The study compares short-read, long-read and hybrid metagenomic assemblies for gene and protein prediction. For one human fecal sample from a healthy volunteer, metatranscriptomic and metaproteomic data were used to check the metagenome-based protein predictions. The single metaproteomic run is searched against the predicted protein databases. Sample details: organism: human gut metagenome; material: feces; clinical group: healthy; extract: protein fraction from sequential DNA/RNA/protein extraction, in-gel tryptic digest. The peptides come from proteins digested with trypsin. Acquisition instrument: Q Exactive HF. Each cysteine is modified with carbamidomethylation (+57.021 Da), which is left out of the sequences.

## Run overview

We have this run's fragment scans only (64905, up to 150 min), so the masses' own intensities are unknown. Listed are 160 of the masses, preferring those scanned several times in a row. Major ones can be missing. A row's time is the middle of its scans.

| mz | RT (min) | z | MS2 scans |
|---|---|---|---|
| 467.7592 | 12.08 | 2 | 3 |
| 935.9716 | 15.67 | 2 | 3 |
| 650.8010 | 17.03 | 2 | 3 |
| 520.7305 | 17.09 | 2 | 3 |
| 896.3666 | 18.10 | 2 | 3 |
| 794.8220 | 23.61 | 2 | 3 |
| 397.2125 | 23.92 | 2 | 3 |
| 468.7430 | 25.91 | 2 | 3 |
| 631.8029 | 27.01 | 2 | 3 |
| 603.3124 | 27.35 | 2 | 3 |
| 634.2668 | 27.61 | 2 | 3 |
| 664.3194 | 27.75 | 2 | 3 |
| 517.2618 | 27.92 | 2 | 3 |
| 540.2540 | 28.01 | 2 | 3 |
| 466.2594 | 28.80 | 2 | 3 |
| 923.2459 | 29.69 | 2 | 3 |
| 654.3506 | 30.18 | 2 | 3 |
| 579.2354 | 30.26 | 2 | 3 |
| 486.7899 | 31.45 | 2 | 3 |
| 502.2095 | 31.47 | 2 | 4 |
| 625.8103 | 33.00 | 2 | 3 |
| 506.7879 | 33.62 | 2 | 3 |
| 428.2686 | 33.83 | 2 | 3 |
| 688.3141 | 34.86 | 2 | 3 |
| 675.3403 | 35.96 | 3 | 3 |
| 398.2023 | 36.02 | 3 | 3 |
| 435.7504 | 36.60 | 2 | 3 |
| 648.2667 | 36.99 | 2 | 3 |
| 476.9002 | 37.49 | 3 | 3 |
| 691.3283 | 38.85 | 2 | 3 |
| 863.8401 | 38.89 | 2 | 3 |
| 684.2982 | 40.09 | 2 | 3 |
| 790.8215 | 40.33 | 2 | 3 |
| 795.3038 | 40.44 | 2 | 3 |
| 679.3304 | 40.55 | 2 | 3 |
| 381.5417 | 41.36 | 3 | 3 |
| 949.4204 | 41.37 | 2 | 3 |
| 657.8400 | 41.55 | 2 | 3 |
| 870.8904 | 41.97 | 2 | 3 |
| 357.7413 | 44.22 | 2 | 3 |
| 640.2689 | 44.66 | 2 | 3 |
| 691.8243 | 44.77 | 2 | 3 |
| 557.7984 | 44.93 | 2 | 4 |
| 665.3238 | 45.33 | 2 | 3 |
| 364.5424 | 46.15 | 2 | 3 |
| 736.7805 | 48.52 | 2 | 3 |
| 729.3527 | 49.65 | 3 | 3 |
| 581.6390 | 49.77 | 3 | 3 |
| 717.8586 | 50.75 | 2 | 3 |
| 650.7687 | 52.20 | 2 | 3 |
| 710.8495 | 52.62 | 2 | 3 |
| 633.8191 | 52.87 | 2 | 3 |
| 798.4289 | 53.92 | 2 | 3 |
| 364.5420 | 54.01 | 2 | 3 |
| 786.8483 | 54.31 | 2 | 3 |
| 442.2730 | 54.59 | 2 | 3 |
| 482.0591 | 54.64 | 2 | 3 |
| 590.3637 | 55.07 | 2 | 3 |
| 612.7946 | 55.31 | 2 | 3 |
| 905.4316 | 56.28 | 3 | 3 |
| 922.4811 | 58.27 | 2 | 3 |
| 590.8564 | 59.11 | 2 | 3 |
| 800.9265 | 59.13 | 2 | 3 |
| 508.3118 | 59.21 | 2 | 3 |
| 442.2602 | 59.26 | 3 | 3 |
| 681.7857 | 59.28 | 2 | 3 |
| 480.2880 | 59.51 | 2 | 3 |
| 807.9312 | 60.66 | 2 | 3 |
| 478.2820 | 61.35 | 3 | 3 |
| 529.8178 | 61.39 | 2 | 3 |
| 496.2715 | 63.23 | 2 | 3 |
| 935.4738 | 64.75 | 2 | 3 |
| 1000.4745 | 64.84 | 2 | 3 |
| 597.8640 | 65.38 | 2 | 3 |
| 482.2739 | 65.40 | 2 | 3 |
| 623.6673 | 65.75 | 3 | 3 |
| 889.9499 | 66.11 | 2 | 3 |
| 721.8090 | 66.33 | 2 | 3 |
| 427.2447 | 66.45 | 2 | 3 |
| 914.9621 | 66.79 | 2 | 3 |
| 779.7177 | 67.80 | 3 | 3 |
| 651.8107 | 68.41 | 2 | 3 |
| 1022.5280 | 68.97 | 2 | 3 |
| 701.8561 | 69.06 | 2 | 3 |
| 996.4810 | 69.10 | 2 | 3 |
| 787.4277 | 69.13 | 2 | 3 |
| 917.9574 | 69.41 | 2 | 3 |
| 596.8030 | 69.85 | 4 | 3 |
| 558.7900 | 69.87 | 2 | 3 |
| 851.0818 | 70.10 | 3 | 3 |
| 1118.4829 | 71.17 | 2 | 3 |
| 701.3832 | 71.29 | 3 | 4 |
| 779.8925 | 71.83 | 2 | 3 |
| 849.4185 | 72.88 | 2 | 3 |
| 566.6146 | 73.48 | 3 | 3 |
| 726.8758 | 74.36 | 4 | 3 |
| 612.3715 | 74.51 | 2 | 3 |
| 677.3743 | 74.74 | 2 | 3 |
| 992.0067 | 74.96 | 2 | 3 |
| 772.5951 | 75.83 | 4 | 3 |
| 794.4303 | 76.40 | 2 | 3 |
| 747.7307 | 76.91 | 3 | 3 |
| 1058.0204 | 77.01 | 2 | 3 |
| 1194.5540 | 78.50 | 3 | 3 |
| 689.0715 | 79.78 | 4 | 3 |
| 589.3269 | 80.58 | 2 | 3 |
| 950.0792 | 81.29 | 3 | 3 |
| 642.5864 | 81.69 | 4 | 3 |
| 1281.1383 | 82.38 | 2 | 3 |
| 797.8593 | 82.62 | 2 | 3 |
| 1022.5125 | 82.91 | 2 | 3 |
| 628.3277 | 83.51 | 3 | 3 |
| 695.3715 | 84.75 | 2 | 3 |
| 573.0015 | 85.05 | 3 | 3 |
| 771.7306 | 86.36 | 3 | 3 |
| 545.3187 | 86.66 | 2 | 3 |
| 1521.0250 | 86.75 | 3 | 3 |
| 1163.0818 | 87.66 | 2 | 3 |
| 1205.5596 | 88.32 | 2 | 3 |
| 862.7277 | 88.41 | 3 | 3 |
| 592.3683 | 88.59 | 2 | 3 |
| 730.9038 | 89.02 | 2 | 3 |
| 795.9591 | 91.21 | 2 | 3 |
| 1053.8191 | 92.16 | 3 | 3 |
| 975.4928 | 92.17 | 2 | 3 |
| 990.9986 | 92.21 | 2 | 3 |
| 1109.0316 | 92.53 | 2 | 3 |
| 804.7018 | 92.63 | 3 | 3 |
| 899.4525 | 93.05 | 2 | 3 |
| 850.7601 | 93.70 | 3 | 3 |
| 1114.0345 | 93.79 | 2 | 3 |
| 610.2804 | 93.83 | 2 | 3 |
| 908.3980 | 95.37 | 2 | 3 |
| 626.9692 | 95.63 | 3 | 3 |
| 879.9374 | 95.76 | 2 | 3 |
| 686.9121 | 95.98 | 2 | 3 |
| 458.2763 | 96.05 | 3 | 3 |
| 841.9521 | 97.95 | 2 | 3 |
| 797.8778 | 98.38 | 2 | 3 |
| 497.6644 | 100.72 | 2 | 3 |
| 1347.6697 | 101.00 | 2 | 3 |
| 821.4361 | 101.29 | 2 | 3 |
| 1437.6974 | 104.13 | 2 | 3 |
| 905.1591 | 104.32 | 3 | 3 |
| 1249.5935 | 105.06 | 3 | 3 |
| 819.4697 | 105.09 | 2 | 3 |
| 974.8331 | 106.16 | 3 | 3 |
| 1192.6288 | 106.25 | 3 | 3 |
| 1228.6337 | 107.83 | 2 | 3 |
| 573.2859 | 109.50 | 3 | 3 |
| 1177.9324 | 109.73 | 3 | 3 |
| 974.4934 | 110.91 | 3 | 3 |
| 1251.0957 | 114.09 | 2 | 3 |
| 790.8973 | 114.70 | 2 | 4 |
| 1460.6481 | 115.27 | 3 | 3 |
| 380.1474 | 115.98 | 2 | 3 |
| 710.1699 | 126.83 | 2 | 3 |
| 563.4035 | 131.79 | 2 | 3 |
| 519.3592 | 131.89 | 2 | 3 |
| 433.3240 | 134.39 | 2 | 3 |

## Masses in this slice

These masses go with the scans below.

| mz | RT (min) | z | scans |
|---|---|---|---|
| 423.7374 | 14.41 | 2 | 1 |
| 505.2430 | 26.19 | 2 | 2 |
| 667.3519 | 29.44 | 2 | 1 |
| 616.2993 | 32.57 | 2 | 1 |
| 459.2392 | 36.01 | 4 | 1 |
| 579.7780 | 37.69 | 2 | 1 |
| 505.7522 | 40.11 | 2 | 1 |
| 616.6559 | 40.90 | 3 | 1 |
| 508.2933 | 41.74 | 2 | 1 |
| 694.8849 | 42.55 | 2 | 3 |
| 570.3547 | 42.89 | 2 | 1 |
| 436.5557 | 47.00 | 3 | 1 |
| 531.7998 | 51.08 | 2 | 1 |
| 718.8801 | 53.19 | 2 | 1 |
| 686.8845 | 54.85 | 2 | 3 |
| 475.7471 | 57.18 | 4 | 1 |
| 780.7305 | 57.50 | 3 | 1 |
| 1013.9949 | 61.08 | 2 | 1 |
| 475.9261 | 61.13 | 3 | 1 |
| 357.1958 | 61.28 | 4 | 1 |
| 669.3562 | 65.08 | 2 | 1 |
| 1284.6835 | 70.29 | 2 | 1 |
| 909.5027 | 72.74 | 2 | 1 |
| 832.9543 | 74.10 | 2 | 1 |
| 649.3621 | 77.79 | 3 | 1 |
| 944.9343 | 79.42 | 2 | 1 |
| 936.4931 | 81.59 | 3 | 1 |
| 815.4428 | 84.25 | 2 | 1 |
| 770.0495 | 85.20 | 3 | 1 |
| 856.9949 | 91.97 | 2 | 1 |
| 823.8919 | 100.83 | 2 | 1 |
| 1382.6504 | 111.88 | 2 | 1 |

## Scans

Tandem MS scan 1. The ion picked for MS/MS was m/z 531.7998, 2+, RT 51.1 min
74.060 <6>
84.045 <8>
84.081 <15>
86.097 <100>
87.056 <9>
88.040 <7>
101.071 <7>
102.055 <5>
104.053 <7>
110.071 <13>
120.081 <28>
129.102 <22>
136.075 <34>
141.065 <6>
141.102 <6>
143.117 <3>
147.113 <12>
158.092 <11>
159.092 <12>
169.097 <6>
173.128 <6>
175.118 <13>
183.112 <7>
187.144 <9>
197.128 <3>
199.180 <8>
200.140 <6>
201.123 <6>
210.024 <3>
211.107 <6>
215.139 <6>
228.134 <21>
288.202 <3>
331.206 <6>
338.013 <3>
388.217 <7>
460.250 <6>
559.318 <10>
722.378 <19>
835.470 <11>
Possible peptides:
#1 INIYVEGVR (prob. 99%)
Explained peaks: y1 175.118; y3 331.206; y4 460.250; y5 559.318; y6 722.378; y7 835.470; b2 228.134; y1-NH3 158.092; b2-NH3 211.107; a2 200.140; E-H2O immonium 84.045; L/I immonium 86.097; N immonium 87.056; E immonium 102.055; Y immonium 136.075

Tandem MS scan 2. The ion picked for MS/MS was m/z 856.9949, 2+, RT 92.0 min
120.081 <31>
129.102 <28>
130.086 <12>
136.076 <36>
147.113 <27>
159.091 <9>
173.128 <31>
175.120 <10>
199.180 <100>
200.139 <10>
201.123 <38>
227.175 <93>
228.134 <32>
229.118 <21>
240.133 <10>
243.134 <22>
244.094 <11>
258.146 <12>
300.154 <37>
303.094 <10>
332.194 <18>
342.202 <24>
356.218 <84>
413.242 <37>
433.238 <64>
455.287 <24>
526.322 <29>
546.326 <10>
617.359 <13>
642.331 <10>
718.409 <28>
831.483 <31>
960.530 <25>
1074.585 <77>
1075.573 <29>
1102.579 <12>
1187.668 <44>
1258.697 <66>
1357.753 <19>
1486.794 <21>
Possible peptides:
#1 IIEVAINELTAITGQK (prob. 99%)
Explained peaks: y1 147.113; y3 332.194; y4 433.238; y5 546.326; y6 617.359; y7 718.409; y8 831.483; y9 960.530; y10 1074.585; y11 1187.668; y12 1258.697; y13 1357.753; y14 1486.794; b2 227.175; b3 356.218; b4 455.287; b5 526.322; y1-H2O 129.102; y1-NH3 130.086; y2-NH3 258.146; a2 199.180; internal IN-CO 200.139; internal EV-CO 201.123; internal IN 228.134; internal EV 229.118; internal IE 243.134; internal NE 244.094; internal EVA 300.154; internal IEV 342.202; internal IEVA 413.242

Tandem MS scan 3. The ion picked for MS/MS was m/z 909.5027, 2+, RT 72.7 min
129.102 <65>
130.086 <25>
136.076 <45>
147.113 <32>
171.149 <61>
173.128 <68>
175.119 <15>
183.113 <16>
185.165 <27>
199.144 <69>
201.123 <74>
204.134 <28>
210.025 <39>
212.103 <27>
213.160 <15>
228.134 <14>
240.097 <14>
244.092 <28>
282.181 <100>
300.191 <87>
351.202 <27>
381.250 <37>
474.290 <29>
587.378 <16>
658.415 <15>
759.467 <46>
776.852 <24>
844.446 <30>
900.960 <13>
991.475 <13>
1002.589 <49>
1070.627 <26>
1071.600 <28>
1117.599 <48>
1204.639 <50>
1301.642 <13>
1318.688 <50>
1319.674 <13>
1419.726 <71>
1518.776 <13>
Possible peptides:
#1 VVTVTNSN(+0.98)GSVTALDVLK (prob. 99%)
Explained peaks: y1 147.113; y4 474.290; y5 587.378; y6 658.415; y7 759.467; y10 1002.589; y11 1117.599; y12 1204.639; y13 1318.688; y14 1419.726; y15 1518.776; b2 199.144; b3 300.191; y1-H2O 129.102; y1-NH3 130.086; y13-NH3 1301.642; b3-H2O 282.181; b4-H2O 381.250; a2 171.149; internal VT-CO 173.128; internal VT-H2O 183.113; internal VL-CO 185.165; internal VT 201.123; internal VL 213.160

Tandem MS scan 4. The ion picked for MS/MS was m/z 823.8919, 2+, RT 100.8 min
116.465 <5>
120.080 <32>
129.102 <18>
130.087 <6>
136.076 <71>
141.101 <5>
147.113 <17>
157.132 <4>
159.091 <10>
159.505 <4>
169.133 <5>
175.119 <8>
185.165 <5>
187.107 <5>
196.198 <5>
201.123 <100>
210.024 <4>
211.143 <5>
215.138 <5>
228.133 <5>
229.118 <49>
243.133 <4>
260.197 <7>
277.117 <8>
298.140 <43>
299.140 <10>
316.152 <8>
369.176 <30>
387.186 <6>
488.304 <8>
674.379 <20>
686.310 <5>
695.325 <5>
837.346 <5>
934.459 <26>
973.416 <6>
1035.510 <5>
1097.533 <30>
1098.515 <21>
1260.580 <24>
Possible peptides:
#1 DLSAYYMEWEVLK (prob. 99%)
Explained peaks: y1 147.113; y2 260.197; y4 488.304; y5 674.379; y7 934.459; y8 1097.533; y9 1260.580; b2 229.118; b3 316.152; b4 387.186; b8 973.416; y1-H2O 129.102; y1-NH3 130.087; b3-H2O 298.140; b4-H2O 369.176; a2 201.123; Y immonium 136.076; W immonium 159.091

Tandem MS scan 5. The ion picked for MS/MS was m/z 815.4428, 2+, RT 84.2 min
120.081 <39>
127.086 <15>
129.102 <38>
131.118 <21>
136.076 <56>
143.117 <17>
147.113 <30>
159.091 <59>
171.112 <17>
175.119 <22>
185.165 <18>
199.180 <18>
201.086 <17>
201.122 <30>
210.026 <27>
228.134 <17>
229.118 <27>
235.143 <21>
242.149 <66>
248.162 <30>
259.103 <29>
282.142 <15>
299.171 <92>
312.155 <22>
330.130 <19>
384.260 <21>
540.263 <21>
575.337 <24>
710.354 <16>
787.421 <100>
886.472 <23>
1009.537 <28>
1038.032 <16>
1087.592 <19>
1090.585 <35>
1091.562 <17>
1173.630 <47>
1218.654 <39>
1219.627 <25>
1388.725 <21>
Possible peptides:
#1 IQGIGAGFVPDVLDTK (prob. 99%)
Explained peaks: y1 147.113; y2 248.162; y5 575.337; y7 787.421; y8 886.472; y10 1090.585; y12 1218.654; y14 1388.725; b2 242.149; b3 299.171; y1-H2O 129.102; b3-NH3 282.142; internal GI-CO 143.117; internal GI 171.112; internal LD-CO 201.122; internal GIG 228.134; internal LD 229.118; internal VPD 312.155; internal PDVLD 540.263; F immonium 120.081

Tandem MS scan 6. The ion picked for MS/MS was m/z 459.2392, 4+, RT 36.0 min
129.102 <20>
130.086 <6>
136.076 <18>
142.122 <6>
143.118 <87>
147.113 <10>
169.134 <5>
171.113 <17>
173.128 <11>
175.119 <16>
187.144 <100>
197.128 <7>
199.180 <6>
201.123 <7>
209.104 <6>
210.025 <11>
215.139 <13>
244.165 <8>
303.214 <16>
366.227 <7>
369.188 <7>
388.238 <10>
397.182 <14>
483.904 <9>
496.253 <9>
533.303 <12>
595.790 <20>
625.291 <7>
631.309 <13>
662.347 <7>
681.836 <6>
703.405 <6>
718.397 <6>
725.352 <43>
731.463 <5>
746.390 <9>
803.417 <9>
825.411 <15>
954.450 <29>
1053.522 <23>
Possible peptides:
#1 GITISTAHVEYETEKR (prob. 99%)
Explained peaks: y1 175.119; y2 303.214; y4 533.303; y5 662.347; y6 825.411; y7 954.450; y8 1053.522; y9++ 595.790; y10++ 631.309; y11++ 681.836; y12++ 725.352; y12+++ 483.904; b2 171.113; a2 143.118; a3 244.165; internal IS-CO 173.128; internal IT-CO 187.144; internal IT-H2O 197.128; internal IS 201.123; internal AH 209.104; internal IT 215.139; internal STAH 397.182; Y immonium 136.076

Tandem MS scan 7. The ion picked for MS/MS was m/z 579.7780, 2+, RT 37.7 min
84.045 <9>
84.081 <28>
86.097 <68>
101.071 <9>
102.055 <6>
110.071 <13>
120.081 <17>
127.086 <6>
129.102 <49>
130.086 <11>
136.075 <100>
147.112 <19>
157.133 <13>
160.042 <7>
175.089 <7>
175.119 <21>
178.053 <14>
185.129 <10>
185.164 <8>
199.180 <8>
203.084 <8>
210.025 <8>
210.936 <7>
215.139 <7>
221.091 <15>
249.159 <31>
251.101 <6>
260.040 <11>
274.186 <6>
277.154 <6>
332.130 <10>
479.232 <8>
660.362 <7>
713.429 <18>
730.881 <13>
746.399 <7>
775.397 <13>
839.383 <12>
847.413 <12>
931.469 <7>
Possible peptides:
#1 YGVDTSM(+15.99)ITR (prob. 90%)
Explained peaks: y1 175.119; y7 839.383; b2 221.091; y7-CH4SO 775.397; b2-H2O 203.084; L/I immonium 86.097; Y immonium 136.075

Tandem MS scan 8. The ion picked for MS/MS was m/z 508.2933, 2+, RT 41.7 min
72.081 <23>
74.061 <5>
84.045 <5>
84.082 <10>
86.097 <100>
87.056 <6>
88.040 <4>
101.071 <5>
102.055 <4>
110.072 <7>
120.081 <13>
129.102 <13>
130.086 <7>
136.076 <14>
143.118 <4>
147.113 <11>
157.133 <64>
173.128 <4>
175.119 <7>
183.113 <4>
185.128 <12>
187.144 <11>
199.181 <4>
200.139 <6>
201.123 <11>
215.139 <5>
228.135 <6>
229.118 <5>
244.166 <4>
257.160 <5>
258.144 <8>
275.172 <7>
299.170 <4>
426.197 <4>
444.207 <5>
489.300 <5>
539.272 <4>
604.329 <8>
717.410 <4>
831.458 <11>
Possible peptides:
#1 AINLDTIQK (prob. 99%)
Explained peaks: y1 147.113; y2 275.172; y4 489.300; y5 604.329; y6 717.410; y7 831.458; b2 185.128; b3 299.170; y1-H2O 129.102; y1-NH3 130.086; y2-H2O 257.160; y2-NH3 258.144; a2 157.133; internal TI-CO 187.144; internal IN-CO 200.139; internal LD-CO 201.123; internal TI 215.139; internal IN 228.135; internal LD 229.118; internal NLDT 444.207; T immonium 74.061; Q-NH3 immonium 84.045; K-NH3 immonium 84.082; L/I immonium 86.097; N immonium 87.056; D immonium 88.040; Q immonium 101.071

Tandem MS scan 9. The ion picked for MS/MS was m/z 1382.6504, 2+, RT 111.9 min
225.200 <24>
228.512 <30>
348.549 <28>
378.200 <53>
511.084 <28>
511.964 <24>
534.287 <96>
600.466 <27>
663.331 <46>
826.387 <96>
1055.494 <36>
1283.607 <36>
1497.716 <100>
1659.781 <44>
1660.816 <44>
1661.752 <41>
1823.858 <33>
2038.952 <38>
Possible peptides:
#1 LSFDDFNTYYTDILDIYEGVGSSK picked at isotope +2 (prob. 55%)
#2 LSFDDFN(+0.98)TYYTDILDIYEGVGSSK picked at isotope +1 (prob. 5%)
#3 something unlisted (prob. 40%)
Explained peaks, assuming the first: y4 378.200; y6 534.287; y7 663.331; y8 826.387; y15 1659.781

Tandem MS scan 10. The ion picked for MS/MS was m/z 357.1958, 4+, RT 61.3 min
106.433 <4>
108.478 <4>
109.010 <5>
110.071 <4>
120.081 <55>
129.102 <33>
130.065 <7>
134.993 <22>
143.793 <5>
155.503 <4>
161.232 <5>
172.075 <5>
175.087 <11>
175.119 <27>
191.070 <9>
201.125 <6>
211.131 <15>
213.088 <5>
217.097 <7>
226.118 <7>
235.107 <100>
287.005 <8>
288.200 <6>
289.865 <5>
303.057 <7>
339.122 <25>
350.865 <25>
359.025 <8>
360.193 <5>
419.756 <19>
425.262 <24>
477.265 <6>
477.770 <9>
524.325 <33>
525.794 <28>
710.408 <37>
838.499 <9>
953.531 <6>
Possible peptides:
#1 IDFPDKWVHLR (prob. 99%)
Explained peaks: y1 175.119; y2 288.200; y3 425.262; y4 524.325; y5 710.408; y6 838.499; y6++ 419.756; y7 953.531; y7++ 477.265; y8++ 525.794; y8+++ 350.865; a2 201.125; internal PD 213.088; H immonium 110.071; F immonium 120.081

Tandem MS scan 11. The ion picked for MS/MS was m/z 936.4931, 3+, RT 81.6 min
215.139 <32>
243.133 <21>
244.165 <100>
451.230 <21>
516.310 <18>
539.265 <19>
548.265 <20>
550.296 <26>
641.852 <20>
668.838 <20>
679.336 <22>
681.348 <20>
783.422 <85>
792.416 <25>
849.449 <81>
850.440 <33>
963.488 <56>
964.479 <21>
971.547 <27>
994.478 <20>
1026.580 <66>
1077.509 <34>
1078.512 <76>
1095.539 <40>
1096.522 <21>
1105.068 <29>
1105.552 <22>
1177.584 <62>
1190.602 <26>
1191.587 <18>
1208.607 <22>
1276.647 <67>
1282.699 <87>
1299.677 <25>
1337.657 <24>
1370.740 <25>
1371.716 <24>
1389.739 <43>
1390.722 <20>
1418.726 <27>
Possible peptides:
#1 ALATELGEYGADKVIVVDNPALETYR (prob. 90%)
Explained peaks: y5 681.348; y7 849.449; y8 963.488; y9 1078.512; y10 1177.584; y11 1276.647; y12 1389.739; y20++ 1105.068; b14 1418.726; y12-H2O 1371.716; a14 1390.722

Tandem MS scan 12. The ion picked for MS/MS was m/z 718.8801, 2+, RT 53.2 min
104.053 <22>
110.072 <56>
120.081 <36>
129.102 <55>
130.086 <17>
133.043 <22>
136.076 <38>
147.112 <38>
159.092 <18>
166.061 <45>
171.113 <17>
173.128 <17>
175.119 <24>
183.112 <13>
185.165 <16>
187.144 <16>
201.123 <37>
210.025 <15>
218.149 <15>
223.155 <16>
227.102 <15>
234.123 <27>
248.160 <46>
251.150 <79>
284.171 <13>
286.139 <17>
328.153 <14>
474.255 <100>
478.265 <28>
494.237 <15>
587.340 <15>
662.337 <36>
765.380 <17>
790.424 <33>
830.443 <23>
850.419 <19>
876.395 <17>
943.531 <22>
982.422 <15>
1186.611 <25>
Possible peptides:
#1 IHNELGWLPETK (prob. 99%)
Explained peaks: y1 147.112; y2 248.160; y4 474.255; y5 587.340; y7 830.443; y8 943.531; y10 1186.611; y11++ 662.337; b2 251.150; b4 494.237; b7 850.419; y1-H2O 129.102; y1-NH3 130.086; a2 223.155; internal LG 171.113; internal PE 227.102; H immonium 110.072; W immonium 159.092

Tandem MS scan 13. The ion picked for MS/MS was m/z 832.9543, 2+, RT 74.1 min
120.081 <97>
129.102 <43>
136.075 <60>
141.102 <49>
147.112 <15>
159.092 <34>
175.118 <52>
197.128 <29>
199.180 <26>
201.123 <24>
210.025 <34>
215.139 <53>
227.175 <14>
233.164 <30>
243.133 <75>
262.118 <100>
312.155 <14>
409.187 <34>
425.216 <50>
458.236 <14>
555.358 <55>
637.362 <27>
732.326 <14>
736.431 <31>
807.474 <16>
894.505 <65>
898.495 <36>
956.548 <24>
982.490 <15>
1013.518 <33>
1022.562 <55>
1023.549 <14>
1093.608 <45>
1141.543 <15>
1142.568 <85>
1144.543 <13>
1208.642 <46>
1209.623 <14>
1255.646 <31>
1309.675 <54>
Possible peptides:
#1 ELLTDAQSAVLVSYR (prob. 90%)
Explained peaks: y1 175.118; y3 425.216; y5 637.362; y6 736.431; y7 807.474; y8 894.505; y9 1022.562; y10 1093.608; y11 1208.642; y12 1309.675; b2 243.133; a2 215.139; internal LL-CO 199.180; internal LL 227.175; Y immonium 136.075

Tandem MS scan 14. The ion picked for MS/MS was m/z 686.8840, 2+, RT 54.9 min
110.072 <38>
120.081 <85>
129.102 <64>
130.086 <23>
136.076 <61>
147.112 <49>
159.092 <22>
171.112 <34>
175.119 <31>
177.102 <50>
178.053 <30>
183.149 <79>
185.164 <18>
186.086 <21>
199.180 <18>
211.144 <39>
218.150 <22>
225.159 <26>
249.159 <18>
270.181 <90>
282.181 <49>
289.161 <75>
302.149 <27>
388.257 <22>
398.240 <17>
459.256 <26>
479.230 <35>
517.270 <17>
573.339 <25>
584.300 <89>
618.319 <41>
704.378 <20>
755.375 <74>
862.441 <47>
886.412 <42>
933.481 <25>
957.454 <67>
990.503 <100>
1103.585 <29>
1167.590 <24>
Possible peptides:
#1 VGIIGAGTMGQGIAK (prob. 80%)
#2 IGVIGAGTMGQGIAK (prob. 5%)
Explained peaks, assuming the first: y1 147.112; y2 218.150; y4 388.257; y6 573.339; y7 704.378; y9 862.441; y10 933.481; y11 990.503; y12 1103.585; b3 270.181; y1-NH3 130.086; a2 129.102; internal GAG 186.086

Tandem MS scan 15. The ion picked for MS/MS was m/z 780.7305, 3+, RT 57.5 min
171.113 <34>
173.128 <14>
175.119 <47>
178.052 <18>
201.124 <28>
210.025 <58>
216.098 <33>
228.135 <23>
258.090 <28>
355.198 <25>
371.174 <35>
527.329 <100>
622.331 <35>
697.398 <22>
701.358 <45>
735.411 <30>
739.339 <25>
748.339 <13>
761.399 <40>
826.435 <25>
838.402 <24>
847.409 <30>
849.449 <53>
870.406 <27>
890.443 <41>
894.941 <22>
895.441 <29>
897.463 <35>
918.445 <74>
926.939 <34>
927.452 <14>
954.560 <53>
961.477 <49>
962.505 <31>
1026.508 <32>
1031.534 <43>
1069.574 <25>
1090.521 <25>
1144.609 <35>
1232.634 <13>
Possible peptides:
#1 VSHANILNIDTAEAESM(+15.99)PGVVR picked at isotope +1 (prob. 90%)
Explained peaks: y1 175.119; y5 527.329; y7 761.399; y8 890.443; y9 961.477; y10 1090.521; b6 622.331; b7 735.411; b8 849.449; y7-CH4SO 697.398; b12-NH3 1232.634

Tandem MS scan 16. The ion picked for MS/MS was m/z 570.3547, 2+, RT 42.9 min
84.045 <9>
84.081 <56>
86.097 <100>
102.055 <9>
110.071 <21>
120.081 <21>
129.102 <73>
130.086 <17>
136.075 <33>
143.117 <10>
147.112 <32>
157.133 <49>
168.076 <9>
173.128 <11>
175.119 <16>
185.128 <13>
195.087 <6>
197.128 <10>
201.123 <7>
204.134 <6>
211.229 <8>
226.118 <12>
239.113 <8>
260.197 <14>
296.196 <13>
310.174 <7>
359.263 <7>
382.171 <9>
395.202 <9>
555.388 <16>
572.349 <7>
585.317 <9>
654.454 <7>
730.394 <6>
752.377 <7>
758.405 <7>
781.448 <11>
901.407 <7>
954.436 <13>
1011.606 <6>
Possible peptides:
#1 KDEIVPVVIK (prob. 99%)
Explained peaks: y1 147.112; y2 260.197; y3 359.263; y5 555.388; y6 654.454; y9 1011.606; b5 585.317; b7 781.448; y1-H2O 129.102; y1-NH3 130.086; b2-H2O 226.118; internal VPV 296.196; E-H2O immonium 84.045; K-NH3 immonium 84.081; L/I immonium 86.097; E immonium 102.055

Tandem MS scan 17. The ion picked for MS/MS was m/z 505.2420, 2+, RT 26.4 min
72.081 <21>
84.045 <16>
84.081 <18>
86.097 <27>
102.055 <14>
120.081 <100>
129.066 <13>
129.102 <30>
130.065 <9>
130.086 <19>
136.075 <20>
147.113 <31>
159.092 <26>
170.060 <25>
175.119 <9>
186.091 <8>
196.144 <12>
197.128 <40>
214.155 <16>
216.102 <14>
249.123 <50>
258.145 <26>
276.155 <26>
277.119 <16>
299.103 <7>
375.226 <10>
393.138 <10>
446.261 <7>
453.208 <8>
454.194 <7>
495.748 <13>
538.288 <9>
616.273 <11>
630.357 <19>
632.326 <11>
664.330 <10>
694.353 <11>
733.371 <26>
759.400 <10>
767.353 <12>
Possible peptides:
#1 FETGEGIEK (prob. 90%)
Explained peaks: y1 147.113; y2 276.155; y4 446.261; y6 632.326; y7 733.371; b2 277.119; y1-H2O 129.102; y1-NH3 130.086; y2-H2O 258.145; a2 249.123; E-H2O immonium 84.045; K-NH3 immonium 84.081; L/I immonium 86.097; E immonium 102.055; F immonium 120.081

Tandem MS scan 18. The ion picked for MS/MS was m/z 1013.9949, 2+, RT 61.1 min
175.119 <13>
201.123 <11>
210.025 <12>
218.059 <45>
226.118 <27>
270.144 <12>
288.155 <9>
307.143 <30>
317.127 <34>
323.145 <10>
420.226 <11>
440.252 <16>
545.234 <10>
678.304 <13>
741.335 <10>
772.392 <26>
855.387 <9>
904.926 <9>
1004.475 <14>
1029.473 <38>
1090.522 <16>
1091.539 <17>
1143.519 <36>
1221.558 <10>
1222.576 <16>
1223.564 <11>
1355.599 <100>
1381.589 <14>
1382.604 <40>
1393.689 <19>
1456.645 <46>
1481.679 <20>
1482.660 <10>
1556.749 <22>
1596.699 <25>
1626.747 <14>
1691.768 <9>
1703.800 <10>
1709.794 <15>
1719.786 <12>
Possible peptides:
#1 SLSLGITPDNPCPTGEVNR (prob. 99%)
Explained peaks: y1 175.119; y7 772.392; y9 1029.473; y10 1143.519; y12 1355.599; y12++ 678.304; y13 1456.645; y15 1626.747; b2 201.123; b3 288.155; y17-H2O++ 904.926; b3-H2O 270.144; b5-H2O 440.252

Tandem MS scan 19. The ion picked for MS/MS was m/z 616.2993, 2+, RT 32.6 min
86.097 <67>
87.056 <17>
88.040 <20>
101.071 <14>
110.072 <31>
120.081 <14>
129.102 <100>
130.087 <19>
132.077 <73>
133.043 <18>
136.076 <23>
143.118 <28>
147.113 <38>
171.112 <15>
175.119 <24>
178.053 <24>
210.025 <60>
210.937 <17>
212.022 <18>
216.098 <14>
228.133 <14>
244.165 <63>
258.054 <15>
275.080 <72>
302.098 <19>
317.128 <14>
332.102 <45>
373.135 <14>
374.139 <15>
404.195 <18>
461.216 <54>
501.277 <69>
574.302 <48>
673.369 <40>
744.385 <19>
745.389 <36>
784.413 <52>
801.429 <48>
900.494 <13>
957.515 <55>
Possible peptides:
#1 NCGVQVIGCPK (prob. 99%)
Explained peaks: y1 147.113; y2 244.165; y3 404.195; y4 461.216; y5 574.302; y6 673.369; y7 801.429; y8 900.494; y9 957.515; b2 275.080; b3 332.102; y1-H2O 129.102; y1-NH3 130.087; b2-NH3 258.054; a1 87.056; internal IG-CO 143.118; internal IG 171.112; internal VQ 228.133; internal CGV 317.128; L/I immonium 86.097; Q immonium 101.071; C(cam) immonium 133.043

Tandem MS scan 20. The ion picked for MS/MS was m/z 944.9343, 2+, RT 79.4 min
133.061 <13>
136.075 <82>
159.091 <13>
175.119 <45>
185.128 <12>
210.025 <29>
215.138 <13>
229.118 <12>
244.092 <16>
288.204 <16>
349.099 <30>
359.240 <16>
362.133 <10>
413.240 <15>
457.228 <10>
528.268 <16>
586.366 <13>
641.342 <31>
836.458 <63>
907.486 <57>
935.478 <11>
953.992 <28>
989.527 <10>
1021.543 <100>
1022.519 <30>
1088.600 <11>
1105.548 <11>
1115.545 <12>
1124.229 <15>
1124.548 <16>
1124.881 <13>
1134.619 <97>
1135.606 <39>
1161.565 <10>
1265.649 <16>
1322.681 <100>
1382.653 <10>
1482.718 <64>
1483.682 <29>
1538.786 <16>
Possible peptides:
#1 GDAYCGMLNASYNLALR (prob. 99%)
Explained peaks: y1 175.119; y2 288.204; y3 359.240; y5 586.366; y7 836.458; y8 907.486; y9 1021.543; y10 1134.619; y11 1265.649; y12 1322.681; y13 1482.718; b3 244.092; internal LA 185.128; internal CGM 349.099; Y immonium 136.075

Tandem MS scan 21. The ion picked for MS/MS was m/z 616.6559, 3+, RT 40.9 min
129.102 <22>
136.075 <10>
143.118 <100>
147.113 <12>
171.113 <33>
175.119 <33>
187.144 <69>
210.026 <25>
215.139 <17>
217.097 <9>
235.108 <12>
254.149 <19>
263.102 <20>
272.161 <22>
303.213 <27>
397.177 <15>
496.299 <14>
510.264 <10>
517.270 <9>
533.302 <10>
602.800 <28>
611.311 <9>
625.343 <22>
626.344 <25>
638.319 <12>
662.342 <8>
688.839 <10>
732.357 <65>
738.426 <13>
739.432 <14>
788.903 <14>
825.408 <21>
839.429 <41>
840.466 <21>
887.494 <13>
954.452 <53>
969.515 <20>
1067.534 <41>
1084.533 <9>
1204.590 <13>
Possible peptides:
#1 GITISTAHVE(+14.02)YETEKR (prob. 35%)
#2 something unlisted (prob. 65%)
Explained peaks: y1 175.119; y2 303.213; y4 533.302; y5 662.342; y6 825.408; y8 1067.534; y9 1204.590; y9++ 602.800; y10++ 638.319; y11++ 688.839; y12++ 732.357; y13++ 788.903; y14++ 839.429; b2 171.113; b3 272.161; b3-H2O 254.149; b7-H2O 626.344; a2 143.118; internal IT-CO 187.144; internal IT 215.139; Y immonium 136.075

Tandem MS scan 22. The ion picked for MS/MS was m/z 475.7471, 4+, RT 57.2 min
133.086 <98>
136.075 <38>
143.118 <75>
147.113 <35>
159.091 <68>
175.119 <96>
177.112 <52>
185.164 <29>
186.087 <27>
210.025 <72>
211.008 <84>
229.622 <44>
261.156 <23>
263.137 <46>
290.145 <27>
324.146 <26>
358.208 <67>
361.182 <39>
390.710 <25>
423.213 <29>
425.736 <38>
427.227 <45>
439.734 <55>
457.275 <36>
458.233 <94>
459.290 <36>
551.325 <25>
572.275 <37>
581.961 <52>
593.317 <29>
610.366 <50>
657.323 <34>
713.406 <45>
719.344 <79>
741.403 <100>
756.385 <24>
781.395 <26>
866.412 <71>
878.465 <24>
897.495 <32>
Possible peptides:
#1 GVSRPLVGMHFFNPADR (prob. 99%)
Explained peaks: y1 175.119; y2 290.145; y3 361.182; y4 458.233; y4++ 229.622; y5 572.275; y6 719.344; y7 866.412; y15+++ 581.961; b6 610.366; b9 897.495

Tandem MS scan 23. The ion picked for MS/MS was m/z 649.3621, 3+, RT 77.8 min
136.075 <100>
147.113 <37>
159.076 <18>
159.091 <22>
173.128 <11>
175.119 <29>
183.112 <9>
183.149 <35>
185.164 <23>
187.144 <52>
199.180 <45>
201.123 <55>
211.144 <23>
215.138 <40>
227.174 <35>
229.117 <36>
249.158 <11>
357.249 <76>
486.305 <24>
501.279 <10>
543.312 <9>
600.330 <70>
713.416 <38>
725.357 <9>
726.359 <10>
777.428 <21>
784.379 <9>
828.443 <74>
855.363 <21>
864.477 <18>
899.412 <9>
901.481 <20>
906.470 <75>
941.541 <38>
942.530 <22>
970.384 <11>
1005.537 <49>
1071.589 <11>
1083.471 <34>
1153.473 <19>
Possible peptides:
#1 KPFIYQEVIDLGGEPIK (prob. 99%)
Explained peaks: y1 147.113; y3 357.249; y5 543.312; y6 600.330; y7 713.416; y8 828.443; b4 486.305; b6 777.428; b7 906.470; b8 1005.537; internal PI-CO 183.149; internal EV-CO 201.123; internal PI 211.144; internal EV 229.117; Y immonium 136.075

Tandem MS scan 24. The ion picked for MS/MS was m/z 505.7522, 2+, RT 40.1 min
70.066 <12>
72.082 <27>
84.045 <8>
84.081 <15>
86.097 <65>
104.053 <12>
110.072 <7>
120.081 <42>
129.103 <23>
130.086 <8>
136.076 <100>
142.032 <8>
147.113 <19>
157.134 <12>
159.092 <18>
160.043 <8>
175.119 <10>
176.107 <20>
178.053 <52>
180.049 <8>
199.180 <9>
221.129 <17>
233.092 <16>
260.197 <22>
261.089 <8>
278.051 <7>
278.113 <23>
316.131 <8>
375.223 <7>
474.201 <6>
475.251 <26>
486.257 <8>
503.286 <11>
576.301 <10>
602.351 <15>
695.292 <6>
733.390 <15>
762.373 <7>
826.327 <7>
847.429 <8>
Possible peptides:
#1 YNMVQDLK (prob. 99%)
Explained peaks: y1 147.113; y2 260.197; y3 375.223; y4 503.286; y5 602.351; y6 733.390; y7 847.429; b2 278.113; y1-H2O 129.103; y1-NH3 130.086; y4-NH3 486.257; b2-NH3 261.089; internal MVQD 474.201; V immonium 72.082; Q-NH3 immonium 84.045; K-NH3 immonium 84.081; L/I immonium 86.097; M immonium 104.053; Y immonium 136.076

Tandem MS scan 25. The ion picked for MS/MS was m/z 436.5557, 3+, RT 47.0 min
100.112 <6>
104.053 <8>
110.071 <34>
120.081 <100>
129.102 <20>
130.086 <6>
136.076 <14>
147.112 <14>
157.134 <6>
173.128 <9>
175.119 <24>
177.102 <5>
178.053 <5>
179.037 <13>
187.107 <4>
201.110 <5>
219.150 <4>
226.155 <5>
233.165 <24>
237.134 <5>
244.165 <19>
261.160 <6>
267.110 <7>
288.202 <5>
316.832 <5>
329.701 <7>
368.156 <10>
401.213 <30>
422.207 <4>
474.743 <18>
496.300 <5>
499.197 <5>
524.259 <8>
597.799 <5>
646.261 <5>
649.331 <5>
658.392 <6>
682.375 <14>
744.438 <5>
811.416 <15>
Possible peptides:
#1 LFGFGHGQGYPK (prob. 99%)
Explained peaks: y1 147.112; y2 244.165; y6 649.331; y8++ 422.207; y10++ 524.259; y11++ 597.799; b2 261.160; y1-H2O 129.102; y1-NH3 130.086; y2-H2O 226.155; a2 233.165; H immonium 110.071; F immonium 120.081; Y immonium 136.076
Probably mixed in: TEHMFFDPER (3+, m/z 436.86): y1 175.119; b3 368.156; y3 401.213; b4 499.197; b5 646.261

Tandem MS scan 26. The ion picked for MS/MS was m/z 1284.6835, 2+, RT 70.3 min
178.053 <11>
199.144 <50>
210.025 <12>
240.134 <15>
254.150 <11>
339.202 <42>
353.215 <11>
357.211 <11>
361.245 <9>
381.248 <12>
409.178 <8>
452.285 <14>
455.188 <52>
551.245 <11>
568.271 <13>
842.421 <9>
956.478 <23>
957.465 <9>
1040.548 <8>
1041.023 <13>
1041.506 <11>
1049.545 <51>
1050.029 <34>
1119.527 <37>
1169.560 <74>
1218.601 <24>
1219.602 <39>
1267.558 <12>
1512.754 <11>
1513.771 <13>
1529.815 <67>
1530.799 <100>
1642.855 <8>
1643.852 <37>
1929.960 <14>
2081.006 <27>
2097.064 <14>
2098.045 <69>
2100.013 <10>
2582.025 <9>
Possible peptides:
#1 VVISAPAGN(+0.98)DLPTIVYNTNHETLK picked at isotope +1 (prob. 65%)
#2 VVISAPAGNDLPTIVYNTNHETLK picked at isotope +2 (prob. 20%)
#3 something unlisted (prob. 15%)
Explained peaks, assuming the first: y3 361.245; y7 842.421; y8 956.478; y9 1119.527; y10 1218.601; y13 1529.815; y14 1642.855; y17 1929.960; y19 2098.045; y19++ 1049.545; b2 199.144; y13-NH3 1512.754; y19-NH3 2081.006; y19-NH3++ 1041.023; b4-H2O 381.248; b5-H2O 452.285; b13-NH3 1219.602; internal APA 240.134; y14 isotope 1643.852

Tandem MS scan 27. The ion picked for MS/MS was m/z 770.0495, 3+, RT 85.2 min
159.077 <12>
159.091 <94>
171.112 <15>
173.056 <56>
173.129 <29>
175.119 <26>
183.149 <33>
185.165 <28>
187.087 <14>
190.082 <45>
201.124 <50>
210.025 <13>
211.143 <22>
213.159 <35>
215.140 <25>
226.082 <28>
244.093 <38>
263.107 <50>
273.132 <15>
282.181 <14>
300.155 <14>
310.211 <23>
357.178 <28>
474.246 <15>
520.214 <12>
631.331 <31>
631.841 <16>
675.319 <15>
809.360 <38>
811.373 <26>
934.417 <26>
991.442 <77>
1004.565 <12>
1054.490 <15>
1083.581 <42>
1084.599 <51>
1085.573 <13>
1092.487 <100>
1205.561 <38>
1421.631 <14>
Possible peptides:
#1 SSSIVLVAESELTGGAMHYAER picked at isotope +1 (prob. 90%)
Explained peaks: y1 175.119; y5 675.319; y8 934.417; y9 991.442; y10 1092.487; y11 1205.561; y13 1421.631; y15++ 811.373; b3-H2O 244.093; b4-H2O 357.178; internal VAE 300.155

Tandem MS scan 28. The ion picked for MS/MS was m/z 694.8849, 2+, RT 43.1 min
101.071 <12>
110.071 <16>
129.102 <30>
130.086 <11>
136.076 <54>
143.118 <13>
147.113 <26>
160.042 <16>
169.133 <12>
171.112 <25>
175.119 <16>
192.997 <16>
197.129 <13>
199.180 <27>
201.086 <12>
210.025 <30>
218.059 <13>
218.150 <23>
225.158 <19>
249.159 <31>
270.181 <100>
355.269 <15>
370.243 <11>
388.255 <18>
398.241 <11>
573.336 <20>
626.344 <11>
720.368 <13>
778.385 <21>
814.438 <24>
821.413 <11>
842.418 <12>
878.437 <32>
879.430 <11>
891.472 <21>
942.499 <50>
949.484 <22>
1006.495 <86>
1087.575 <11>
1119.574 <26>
Possible peptides:
#1 VGIIGAGTM(+15.99)GQGIAK (prob. 60%)
#2 IGVIGAGTM(+15.99)GQGIAK (prob. 25%)
Explained peaks, assuming the first: y1 147.113; y2 218.150; y4 388.255; y6 573.336; y7 720.368; y8 821.413; y9 878.437; y10 949.484; y11 1006.495; y12 1119.574; b3 270.181; y1-NH3 130.086; y4-H2O 370.243; y9-CH4SO 814.438; y11-CH4SO 942.499; a2 129.102; internal GI-CO 143.118; internal GI 171.112; Q immonium 101.071

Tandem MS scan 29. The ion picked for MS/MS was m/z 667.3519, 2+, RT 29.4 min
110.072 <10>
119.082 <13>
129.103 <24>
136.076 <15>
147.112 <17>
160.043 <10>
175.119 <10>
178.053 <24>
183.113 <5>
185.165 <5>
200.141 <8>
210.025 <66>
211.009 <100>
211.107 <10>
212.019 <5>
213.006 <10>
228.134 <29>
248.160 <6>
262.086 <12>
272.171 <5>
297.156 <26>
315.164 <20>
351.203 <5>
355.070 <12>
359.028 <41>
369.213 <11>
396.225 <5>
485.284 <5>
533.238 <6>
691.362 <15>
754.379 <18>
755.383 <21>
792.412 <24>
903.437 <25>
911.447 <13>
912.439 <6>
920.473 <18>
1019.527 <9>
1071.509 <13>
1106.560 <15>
Possible peptides:
#1 LNSVQTGDSLATK (prob. 99%)
Explained peaks: y1 147.112; y2 248.160; y7 691.362; y8 792.412; y9 920.473; y10 1019.527; y11 1106.560; b2 228.134; b3 315.164; y1-H2O 129.103; y9-NH3 903.437; b2-NH3 211.107; b3-H2O 297.156; b4-H2O 396.225; a2 200.141

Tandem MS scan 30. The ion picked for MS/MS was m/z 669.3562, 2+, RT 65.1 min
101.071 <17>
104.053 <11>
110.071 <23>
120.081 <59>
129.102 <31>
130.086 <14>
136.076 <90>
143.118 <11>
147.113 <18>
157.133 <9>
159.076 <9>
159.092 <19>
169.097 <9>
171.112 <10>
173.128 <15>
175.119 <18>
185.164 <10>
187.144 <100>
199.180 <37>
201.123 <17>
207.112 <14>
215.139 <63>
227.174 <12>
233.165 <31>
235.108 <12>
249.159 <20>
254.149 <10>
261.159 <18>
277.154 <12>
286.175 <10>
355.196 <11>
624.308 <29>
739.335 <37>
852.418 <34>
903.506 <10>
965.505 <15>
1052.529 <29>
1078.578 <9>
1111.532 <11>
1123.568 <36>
Possible peptides:
#1 TLASLIDAQYSR (prob. 99%)
Explained peaks: y1 175.119; y5 624.308; y6 739.335; y7 852.418; y8 965.505; y9 1052.529; y10 1123.568; b2 215.139; b3 286.175; b4-H2O 355.196; a2 187.144; internal AS 159.076; internal SL-CO 173.128; internal LI-CO 199.180; internal SL 201.123; internal LI 227.174; Q immonium 101.071; Y immonium 136.076

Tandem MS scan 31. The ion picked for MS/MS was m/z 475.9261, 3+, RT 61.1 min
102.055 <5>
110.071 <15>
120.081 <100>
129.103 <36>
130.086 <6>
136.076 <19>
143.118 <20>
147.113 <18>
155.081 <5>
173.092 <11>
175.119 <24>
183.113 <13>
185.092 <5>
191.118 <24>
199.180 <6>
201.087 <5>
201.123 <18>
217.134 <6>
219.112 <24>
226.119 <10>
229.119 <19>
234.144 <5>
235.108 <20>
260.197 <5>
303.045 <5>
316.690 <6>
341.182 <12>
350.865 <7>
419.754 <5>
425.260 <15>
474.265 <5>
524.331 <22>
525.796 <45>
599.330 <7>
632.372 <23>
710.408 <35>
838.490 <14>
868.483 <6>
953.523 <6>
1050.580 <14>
The same neutral mass as scan 10, at another charge and at about the same time. Recurring here: that scan's y3, y4, y5, y6, y6++, y7, y8++ and y8+++.
Possible peptides:
#1 IDFPDKWVHLR (prob. 99%)
Explained peaks: y1 175.119; y3 425.260; y4 524.331; y5 710.408; y6 838.490; y6++ 419.754; y7 953.523; y8 1050.580; y8++ 525.796; y8+++ 350.865; y9++ 599.330; b2 229.119; a2 201.123; internal PDK 341.182; H immonium 110.071; F immonium 120.081

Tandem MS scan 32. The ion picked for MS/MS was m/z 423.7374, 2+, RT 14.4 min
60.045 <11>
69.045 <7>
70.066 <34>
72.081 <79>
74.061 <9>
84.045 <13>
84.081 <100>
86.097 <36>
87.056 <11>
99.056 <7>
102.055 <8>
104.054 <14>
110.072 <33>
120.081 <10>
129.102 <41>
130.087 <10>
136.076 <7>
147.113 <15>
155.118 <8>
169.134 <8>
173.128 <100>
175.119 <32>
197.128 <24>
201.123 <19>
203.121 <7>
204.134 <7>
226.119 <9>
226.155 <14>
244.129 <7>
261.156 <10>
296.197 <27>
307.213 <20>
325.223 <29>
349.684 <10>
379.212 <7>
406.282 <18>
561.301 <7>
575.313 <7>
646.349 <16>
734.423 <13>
Possible peptides:
#1 SIAATAANK (prob. 98%)
Explained peaks: y1 147.113; y2 261.156; y6 575.313; y7 646.349; b2 201.123; y1-H2O 129.102; y1-NH3 130.087; y2-NH3 244.129; a1 60.045; a2 173.128; T immonium 74.061; K-NH3 immonium 84.081; L/I immonium 86.097; N immonium 87.056

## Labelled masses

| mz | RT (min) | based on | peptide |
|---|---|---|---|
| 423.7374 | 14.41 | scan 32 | SIAATAANK |
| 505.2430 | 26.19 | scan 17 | FETGEGIEK |
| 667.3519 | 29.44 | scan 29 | LNSVQTGDSLATK |
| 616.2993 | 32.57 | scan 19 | NCGVQVIGCPK |
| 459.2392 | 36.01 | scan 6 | GITISTAHVEYETEKR |
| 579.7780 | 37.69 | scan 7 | YGVDTSM(+15.99)ITR |
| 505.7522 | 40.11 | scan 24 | YNMVQDLK |
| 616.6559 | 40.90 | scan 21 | GITISTAHVE(+14.02)YETEKR (only a guess) |
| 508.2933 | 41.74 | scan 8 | AINLDTIQK |
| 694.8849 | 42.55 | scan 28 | VGIIGAGTM(+15.99)GQGIAK (uncertain) |
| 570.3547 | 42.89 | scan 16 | KDEIVPVVIK |
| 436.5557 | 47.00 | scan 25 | LFGFGHGQGYPK |
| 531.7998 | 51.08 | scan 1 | INIYVEGVR |
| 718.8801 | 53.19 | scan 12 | IHNELGWLPETK |
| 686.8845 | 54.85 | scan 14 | VGIIGAGTMGQGIAK (uncertain) |
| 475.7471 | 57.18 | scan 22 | GVSRPLVGMHFFNPADR |
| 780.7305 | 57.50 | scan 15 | VSHANILNIDTAEAESM(+15.99)PGVVR picked at isotope +1 |
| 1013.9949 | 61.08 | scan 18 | SLSLGITPDNPCPTGEVNR |
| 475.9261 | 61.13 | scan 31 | IDFPDKWVHLR |
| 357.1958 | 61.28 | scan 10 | IDFPDKWVHLR |
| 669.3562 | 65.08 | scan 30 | TLASLIDAQYSR |
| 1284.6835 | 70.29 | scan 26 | VVISAPAGN(+0.98)DLPTIVYNTNHETLK picked at isotope +1 (uncertain) |
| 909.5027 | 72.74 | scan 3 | VVTVTNSN(+0.98)GSVTALDVLK |
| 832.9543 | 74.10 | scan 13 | ELLTDAQSAVLVSYR |
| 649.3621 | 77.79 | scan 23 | KPFIYQEVIDLGGEPIK |
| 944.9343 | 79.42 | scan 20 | GDAYCGMLNASYNLALR |
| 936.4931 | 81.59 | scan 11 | ALATELGEYGADKVIVVDNPALETYR |
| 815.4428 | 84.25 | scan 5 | IQGIGAGFVPDVLDTK |
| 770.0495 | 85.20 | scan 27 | SSSIVLVAESELTGGAMHYAER picked at isotope +1 |
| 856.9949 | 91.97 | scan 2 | IIEVAINELTAITGQK |
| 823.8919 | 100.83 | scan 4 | DLSAYYMEWEVLK |
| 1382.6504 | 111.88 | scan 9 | LSFDDFNTYYTDILDIYEGVGSSK picked at isotope +2 (uncertain) |